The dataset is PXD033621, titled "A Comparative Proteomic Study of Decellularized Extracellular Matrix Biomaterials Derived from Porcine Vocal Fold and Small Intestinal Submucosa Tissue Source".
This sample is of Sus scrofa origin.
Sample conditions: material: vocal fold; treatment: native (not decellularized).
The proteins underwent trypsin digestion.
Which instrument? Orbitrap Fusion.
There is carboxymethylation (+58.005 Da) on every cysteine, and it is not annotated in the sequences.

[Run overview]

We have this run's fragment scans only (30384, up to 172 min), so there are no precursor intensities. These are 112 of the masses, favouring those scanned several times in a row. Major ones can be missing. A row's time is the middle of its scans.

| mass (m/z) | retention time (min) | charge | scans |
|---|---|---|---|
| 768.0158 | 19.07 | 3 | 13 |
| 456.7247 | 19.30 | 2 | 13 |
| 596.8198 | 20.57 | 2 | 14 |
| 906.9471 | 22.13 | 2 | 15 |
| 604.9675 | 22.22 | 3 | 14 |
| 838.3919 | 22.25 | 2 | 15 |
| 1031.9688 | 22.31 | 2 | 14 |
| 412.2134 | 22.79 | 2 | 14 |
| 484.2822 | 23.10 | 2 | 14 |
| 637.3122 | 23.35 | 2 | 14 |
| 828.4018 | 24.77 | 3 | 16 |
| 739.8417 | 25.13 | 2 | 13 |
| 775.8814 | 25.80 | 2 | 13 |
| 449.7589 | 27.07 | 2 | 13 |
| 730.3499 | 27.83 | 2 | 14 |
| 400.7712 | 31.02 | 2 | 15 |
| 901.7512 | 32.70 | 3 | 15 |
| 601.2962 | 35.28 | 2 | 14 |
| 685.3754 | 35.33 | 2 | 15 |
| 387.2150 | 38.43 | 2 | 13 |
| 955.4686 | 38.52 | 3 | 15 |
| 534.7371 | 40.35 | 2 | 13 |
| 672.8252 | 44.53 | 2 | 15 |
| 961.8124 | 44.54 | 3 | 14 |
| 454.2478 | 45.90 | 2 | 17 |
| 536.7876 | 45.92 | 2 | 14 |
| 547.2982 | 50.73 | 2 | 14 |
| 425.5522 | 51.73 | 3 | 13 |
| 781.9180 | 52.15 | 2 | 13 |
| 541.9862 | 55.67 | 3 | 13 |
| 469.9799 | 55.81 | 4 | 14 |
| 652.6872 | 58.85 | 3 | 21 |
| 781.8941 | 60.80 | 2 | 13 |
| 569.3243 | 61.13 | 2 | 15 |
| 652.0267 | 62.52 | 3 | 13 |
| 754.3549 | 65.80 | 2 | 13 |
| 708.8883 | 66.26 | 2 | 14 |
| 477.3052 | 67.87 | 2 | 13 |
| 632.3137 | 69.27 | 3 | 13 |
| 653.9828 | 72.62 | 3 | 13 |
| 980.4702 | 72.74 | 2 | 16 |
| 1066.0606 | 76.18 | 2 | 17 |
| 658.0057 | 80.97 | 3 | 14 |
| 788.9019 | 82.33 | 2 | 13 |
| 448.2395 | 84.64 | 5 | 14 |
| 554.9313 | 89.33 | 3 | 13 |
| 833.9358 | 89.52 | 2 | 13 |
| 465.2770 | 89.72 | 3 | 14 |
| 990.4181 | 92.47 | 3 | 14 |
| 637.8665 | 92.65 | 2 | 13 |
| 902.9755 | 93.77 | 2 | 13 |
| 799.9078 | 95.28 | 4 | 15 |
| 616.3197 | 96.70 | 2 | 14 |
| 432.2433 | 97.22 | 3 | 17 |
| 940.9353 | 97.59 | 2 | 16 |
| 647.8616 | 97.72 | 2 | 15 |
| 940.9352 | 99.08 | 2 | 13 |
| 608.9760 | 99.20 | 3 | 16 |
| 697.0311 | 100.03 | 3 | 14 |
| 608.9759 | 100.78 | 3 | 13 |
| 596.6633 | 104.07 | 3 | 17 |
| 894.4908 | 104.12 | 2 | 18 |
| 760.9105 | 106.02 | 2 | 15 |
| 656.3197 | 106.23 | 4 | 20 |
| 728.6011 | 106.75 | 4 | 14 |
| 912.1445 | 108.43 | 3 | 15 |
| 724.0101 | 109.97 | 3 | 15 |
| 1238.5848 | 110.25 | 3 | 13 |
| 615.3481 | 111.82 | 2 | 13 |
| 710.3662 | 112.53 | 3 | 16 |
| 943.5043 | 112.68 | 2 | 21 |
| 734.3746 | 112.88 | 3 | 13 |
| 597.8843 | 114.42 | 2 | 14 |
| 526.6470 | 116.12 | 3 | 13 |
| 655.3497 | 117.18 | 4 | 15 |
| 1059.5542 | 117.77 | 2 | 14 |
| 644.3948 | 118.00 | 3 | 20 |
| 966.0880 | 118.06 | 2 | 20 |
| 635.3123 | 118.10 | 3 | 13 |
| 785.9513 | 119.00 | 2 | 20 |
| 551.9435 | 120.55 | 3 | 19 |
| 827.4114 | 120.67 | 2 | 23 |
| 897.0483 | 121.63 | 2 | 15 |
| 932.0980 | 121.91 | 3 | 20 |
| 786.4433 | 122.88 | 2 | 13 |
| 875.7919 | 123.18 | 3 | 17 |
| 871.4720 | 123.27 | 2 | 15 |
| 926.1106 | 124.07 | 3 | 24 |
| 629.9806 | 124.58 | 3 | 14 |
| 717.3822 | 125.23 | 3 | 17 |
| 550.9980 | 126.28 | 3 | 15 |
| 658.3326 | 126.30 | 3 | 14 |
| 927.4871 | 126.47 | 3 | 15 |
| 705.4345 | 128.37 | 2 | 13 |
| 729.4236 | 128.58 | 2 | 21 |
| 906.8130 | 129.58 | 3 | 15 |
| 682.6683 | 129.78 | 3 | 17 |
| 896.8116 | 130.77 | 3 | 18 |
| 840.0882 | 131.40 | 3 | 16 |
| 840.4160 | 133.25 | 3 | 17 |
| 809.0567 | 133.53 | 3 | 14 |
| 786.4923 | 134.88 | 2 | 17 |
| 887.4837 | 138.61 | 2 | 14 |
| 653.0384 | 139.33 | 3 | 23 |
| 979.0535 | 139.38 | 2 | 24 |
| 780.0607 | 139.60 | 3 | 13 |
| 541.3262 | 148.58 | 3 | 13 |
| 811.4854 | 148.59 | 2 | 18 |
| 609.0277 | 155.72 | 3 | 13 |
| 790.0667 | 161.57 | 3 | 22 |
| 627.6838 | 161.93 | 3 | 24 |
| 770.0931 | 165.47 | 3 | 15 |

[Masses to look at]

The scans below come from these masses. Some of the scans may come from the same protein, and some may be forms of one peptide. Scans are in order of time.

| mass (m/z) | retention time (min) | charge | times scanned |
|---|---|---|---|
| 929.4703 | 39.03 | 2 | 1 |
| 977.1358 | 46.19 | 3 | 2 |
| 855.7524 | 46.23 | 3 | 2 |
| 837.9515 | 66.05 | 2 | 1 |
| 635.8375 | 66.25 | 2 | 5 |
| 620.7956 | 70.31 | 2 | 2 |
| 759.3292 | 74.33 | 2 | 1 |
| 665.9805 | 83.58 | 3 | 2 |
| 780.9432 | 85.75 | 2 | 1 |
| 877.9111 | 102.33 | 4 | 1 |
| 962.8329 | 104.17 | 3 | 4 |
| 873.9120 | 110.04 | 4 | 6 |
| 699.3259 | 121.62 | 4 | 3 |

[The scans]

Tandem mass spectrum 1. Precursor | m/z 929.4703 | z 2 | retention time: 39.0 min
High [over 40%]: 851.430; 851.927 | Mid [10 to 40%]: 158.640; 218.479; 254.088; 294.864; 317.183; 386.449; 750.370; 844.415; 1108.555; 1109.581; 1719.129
Best candidate: VGPP[+15.9949]GPTGAP[+15.9949]GPAGPLGEP[+15.9949]GK (speculative, 30%); or other (fair, 70%)
Matched peaks:
- y19^2 iso1, 851.927
- y19^2, 851.430
- y12, 1108.555
- y3, 317.183
- b9, 750.370

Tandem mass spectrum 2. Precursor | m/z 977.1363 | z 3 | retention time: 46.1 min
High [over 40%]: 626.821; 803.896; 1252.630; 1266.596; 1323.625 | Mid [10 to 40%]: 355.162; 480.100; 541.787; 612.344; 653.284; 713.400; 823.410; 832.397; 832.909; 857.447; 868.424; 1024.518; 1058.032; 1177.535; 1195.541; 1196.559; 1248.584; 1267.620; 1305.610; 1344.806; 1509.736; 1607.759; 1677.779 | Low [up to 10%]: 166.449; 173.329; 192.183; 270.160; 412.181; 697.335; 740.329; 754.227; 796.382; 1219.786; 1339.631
Best candidate: GP[+15.9949]TGSPGTSGP[+15.9949]PGLAGPP[+15.9949]GSP[+15.9949]GPQGSTGPP[+15.9949]GIR (speculative, 10%); or GPTGSP[+15.9949]GTSGP[+15.9949]PGLAGPP[+15.9949]GSP[+15.9949]GPQGSTGP[+15.9949]PGIR (speculative, 10%); or GP[+15.9949]TGSPGTSGPP[+15.9949]GLAGPP[+15.9949]GSP[+15.9949]GPQGSTGP[+15.9949]PGIR (speculative, 10%); or other (fair, 70%)
Positional isomers that this scan does not fully resolve.
Matched peaks (best match):
- y17^2, 803.896
- y13, 1252.630
- y13^2, 626.821
- b15, 1266.596
- b16, 1323.625
- y18^2, 832.397
- y9, 857.447
- b16-18, 1305.610
- y16, 1509.736
- b14-18, 1177.535
- y6, 612.344
- b15-18, 1248.584
- y7, 713.400
- y23^2, 1058.032
- b20, 1677.779
- y11^2, 541.787
- int. SGP[+15.9949]P, 355.162
- y18-18^2, 823.410
- b8-18, 653.284
- b9-18, 740.329

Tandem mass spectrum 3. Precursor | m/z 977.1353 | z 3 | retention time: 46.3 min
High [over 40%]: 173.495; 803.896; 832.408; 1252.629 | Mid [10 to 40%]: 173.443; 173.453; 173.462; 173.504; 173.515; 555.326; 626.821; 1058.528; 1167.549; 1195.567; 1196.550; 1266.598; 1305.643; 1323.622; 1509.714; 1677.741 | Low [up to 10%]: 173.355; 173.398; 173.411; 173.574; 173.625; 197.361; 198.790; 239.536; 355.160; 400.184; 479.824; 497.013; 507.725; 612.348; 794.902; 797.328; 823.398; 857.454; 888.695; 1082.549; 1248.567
Best candidate: GPTGSPGTSGP[+15.9949]P[+15.9949]GLAGPP[+15.9949]GSP[+15.9949]GPQGSTGPP[+15.9949]GIR (speculative, 20%); or GPTGSP[+15.9949]GTSGPP[+15.9949]GLAGPP[+15.9949]GSP[+15.9949]GPQGSTGP[+15.9949]PGIR (speculative, 20%); or other (tentative, 60%)
Positional isomers that this scan does not fully resolve.
Matched peaks (best match):
- y17^2, 803.896
- y13, 1252.629
- y18^2, 832.408
- y13^2, 626.821
- b15, 1266.598
- b16, 1323.622
- b14, 1195.567
- y5, 555.326
- int. PP[+15.9949]GS, 355.160
- y9, 857.454
- b5, 400.184
- y18-18^2, 823.398
- y6, 612.348

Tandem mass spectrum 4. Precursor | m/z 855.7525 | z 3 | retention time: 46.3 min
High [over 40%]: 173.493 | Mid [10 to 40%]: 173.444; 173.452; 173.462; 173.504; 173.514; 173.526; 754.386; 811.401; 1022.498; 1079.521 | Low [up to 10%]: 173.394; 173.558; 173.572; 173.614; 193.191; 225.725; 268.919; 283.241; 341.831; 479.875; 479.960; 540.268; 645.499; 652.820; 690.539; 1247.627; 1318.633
Best candidate: no confident match

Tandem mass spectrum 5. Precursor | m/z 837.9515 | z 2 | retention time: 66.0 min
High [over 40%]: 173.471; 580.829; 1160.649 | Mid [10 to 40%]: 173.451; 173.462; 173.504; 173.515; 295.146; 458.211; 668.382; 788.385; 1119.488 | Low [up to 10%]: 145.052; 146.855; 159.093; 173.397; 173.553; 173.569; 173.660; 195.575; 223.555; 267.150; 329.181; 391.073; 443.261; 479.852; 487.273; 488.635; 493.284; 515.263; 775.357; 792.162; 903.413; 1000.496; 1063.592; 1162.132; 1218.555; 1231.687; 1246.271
Best candidate: SVAWAPPLGQPQPQAK (good, 90%)
Matched peaks:
- y11, 1160.649
- y11^2, 580.829
- y6, 668.382
- y10, 1063.592
- y4, 443.261
- b5, 515.263
- a5, 487.273
- y12, 1231.687
- int. PPLGQ, 493.284
- imm W, 159.093
- y3-17, 329.181

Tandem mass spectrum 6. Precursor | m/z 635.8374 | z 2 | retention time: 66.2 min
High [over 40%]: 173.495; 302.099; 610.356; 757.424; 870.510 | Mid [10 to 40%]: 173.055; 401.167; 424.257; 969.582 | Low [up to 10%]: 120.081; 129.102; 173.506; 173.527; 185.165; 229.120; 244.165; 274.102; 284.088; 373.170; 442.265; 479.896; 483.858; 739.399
Best candidate: DGEVIFPAPTPK (firm, 99%)
Matched peaks:
- b3, 302.099
- y7, 757.424
- y8, 870.510
- y6, 610.356
- b4, 401.167
- y9, 969.582
- b2, 173.055
- y4-18, 424.257
- y4, 442.265
- b3-18, 284.088
- y2, 244.165
- imm F, 120.081
- int. EV, 229.120
- a3, 274.102
- a4, 373.170
- y1-18, 129.102

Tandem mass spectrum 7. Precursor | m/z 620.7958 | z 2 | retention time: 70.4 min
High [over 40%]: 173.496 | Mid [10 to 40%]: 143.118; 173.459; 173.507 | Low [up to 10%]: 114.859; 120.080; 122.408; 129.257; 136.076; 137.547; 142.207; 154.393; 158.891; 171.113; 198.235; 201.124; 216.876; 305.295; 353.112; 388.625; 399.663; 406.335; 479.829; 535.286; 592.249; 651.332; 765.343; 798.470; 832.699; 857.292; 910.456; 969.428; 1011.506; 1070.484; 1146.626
Best candidate: AVTGFDDPFSGK (good, 90%)
Matched peaks:
- a2, 143.118
- y7, 765.343
- y10, 1070.484
- y5, 535.286
- y9, 969.428
- b2, 171.113
- imm F, 120.080

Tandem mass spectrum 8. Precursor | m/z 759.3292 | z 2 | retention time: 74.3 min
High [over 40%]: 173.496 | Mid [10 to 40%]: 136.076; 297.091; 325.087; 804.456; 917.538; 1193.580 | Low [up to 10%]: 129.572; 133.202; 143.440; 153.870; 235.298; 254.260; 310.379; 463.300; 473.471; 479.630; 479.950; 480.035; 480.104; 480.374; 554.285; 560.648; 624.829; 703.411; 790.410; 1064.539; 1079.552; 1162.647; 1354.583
Best candidate: YCDCLTESNLIK (good, 90%)
Matched peaks:
- y10, 1193.580
- a2, 297.091
- y7, 804.456
- imm Y, 136.076
- y8, 917.538
- b2, 325.087
- y6, 703.411
- y11, 1354.583

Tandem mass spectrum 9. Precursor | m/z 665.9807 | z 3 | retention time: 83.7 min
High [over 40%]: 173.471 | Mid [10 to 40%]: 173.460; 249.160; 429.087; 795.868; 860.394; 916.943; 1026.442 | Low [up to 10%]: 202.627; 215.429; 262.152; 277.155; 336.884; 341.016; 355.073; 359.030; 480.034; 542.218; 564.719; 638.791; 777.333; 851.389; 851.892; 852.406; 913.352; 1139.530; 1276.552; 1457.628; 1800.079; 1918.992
Best candidate: YLESVQHLLDDEEYSR (firm, 99%)
Matched peaks:
- a2, 249.160
- y14^2, 860.394
- y15^2, 916.943
- y8, 1026.442
- y13^2, 795.868
- y7, 913.352
- b2, 277.155
- y14-17^2, 851.892
- y9, 1139.530
- y14-18^2, 851.389
- y10^2, 638.791
- y2, 262.152

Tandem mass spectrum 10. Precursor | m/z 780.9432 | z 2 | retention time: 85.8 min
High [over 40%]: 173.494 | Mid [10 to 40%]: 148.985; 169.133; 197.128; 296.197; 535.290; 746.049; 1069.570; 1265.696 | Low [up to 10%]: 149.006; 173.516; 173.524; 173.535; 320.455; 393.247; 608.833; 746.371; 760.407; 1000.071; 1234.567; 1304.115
Best candidate: VPVPVPWVTPSSAPK (good, 90%)
Matched peaks:
- y10, 1069.570
- y10^2, 535.290
- y12, 1265.696
- b2, 197.128
- b3, 296.197
- a2, 169.133
- b4, 393.247

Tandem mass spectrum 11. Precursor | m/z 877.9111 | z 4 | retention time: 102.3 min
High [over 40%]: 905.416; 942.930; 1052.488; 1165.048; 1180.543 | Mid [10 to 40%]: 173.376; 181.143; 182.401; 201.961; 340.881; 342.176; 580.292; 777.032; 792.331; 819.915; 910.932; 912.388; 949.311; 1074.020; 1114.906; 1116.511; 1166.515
Best candidate: FRCPETLFQPSFIGMESAGIHETTYNSIM[+15.9949]K (speculative, 30%); or FRCPETLFQPSFIGM[+15.9949]ESAGIHETTYNSIMK (speculative, 25%); or other (tentative, 45%)
Positional isomers that this scan does not fully resolve.
Matched peaks (best match):
- y21^2, 1165.048
- b9, 1180.543
- b7, 905.416
- y17^2, 942.930
- b8, 1052.488
- b6, 792.331
- y21^3, 777.032
- y17-64^2, 910.932
- y20^2, 1116.511

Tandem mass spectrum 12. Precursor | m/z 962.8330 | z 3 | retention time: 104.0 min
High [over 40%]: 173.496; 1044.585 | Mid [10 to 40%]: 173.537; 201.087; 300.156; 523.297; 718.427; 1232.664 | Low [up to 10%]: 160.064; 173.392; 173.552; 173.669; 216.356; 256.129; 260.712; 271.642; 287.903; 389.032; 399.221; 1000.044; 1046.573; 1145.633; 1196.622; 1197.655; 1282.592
Best candidate: AEVVDQQDNTLSLQLSTPASAPIGLYR (good, 90%)
Matched peaks:
- y10, 1044.585
- y12, 1232.664
- y6, 718.427
- b2, 201.087
- b3, 300.156
- b12-18, 1282.592
- y11, 1145.633
- b4, 399.221
- int. PAS, 256.129

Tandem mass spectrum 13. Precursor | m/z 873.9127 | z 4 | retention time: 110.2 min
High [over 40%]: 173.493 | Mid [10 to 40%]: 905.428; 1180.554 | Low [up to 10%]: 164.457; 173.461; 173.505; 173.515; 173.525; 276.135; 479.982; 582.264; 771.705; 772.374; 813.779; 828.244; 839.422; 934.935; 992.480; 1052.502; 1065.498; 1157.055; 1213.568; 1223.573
Best candidate: FRCPETLFQPSFIGMESAGIHETTYNSIMK (tentative, 60%); or other (tentative, 40%)
Matched peaks:
- b7, 905.428
- b9, 1180.554
- y21^2, 1157.055
- y17^2, 934.935
- y21^3, 771.705
- b8, 1052.502
- y10, 1223.573
- b9-17^2, 582.264

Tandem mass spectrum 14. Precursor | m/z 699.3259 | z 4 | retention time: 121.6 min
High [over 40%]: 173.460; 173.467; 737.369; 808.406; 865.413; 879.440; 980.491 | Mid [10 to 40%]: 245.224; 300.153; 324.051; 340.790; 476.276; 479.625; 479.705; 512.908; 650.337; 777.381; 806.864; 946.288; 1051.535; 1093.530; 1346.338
Best candidate: EKLCYVALDFENEMATAASSSSLEK (good, 90%)
Matched peaks:
- y8, 808.406
- y7, 737.369
- y10, 980.491
- b7, 865.413
- y9, 879.440
- y11, 1051.535
- b9, 1093.530
- y6, 650.337
- y4, 476.276
- b13^2, 806.864

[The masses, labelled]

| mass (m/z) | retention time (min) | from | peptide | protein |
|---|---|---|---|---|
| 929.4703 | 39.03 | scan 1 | VGPP[+15.9949]GPTGAP[+15.9949]GPAGPLGEP[+15.9949]GK (only a guess) | COL5A2, if the peptide is right |
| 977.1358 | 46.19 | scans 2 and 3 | GPTGSPGTSGP[+15.9949]P[+15.9949]GLAGPP[+15.9949]GSP[+15.9949]GPQGSTGPP[+15.9949]GIR (only a guess) | COL5A2, if the peptide is right |
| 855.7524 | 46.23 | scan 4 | no label | - |
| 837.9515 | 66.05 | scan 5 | SVAWAPPLGQPQPQAK | Junctional sarcoplasmic reticulum protein 1 (A0A8D0IZW3) |
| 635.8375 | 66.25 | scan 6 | DGEVIFPAPTPK | NNT |
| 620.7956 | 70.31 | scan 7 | AVTGFDDPFSGK | Desmoplakin (A0A480EUM4) |
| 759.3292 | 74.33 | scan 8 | YCDCLTESNLIK | TGM2 |
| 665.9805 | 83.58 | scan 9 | YLESVQHLLDDEEYSR | CPT1B |
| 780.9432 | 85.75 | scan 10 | VPVPVPWVTPSSAPK | Junctional sarcoplasmic reticulum protein 1 (A0A8D0IZW3) |
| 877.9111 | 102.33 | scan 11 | FRCPETLFQPSFIGMESAGIHETTYNSIM[+15.9949]K (only a guess) | ACTA1, if the peptide is right |
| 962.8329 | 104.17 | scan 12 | AEVVDQQDNTLSLQLSTPASAPIGLYR | TGM2 |
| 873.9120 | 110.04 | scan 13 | FRCPETLFQPSFIGMESAGIHETTYNSIMK (uncertain) | ACTA1, if the peptide is right |
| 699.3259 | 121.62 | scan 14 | EKLCYVALDFENEMATAASSSSLEK | ACTA1 |

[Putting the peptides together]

- Scans 5 and 10: 2 peptides of Junctional sarcoplasmic reticulum protein 1 (A0A8D0IZW3). These scans cover residues 165-179 and 188-203 of its 338 residues.
- Scans 8 and 12: 2 peptides of Protein-glutamine gamma-glutamyltransferase 2 (TGM2, A0A8D1U9A1). These scans cover residues 90-116 and 551-562 of its 687 residues.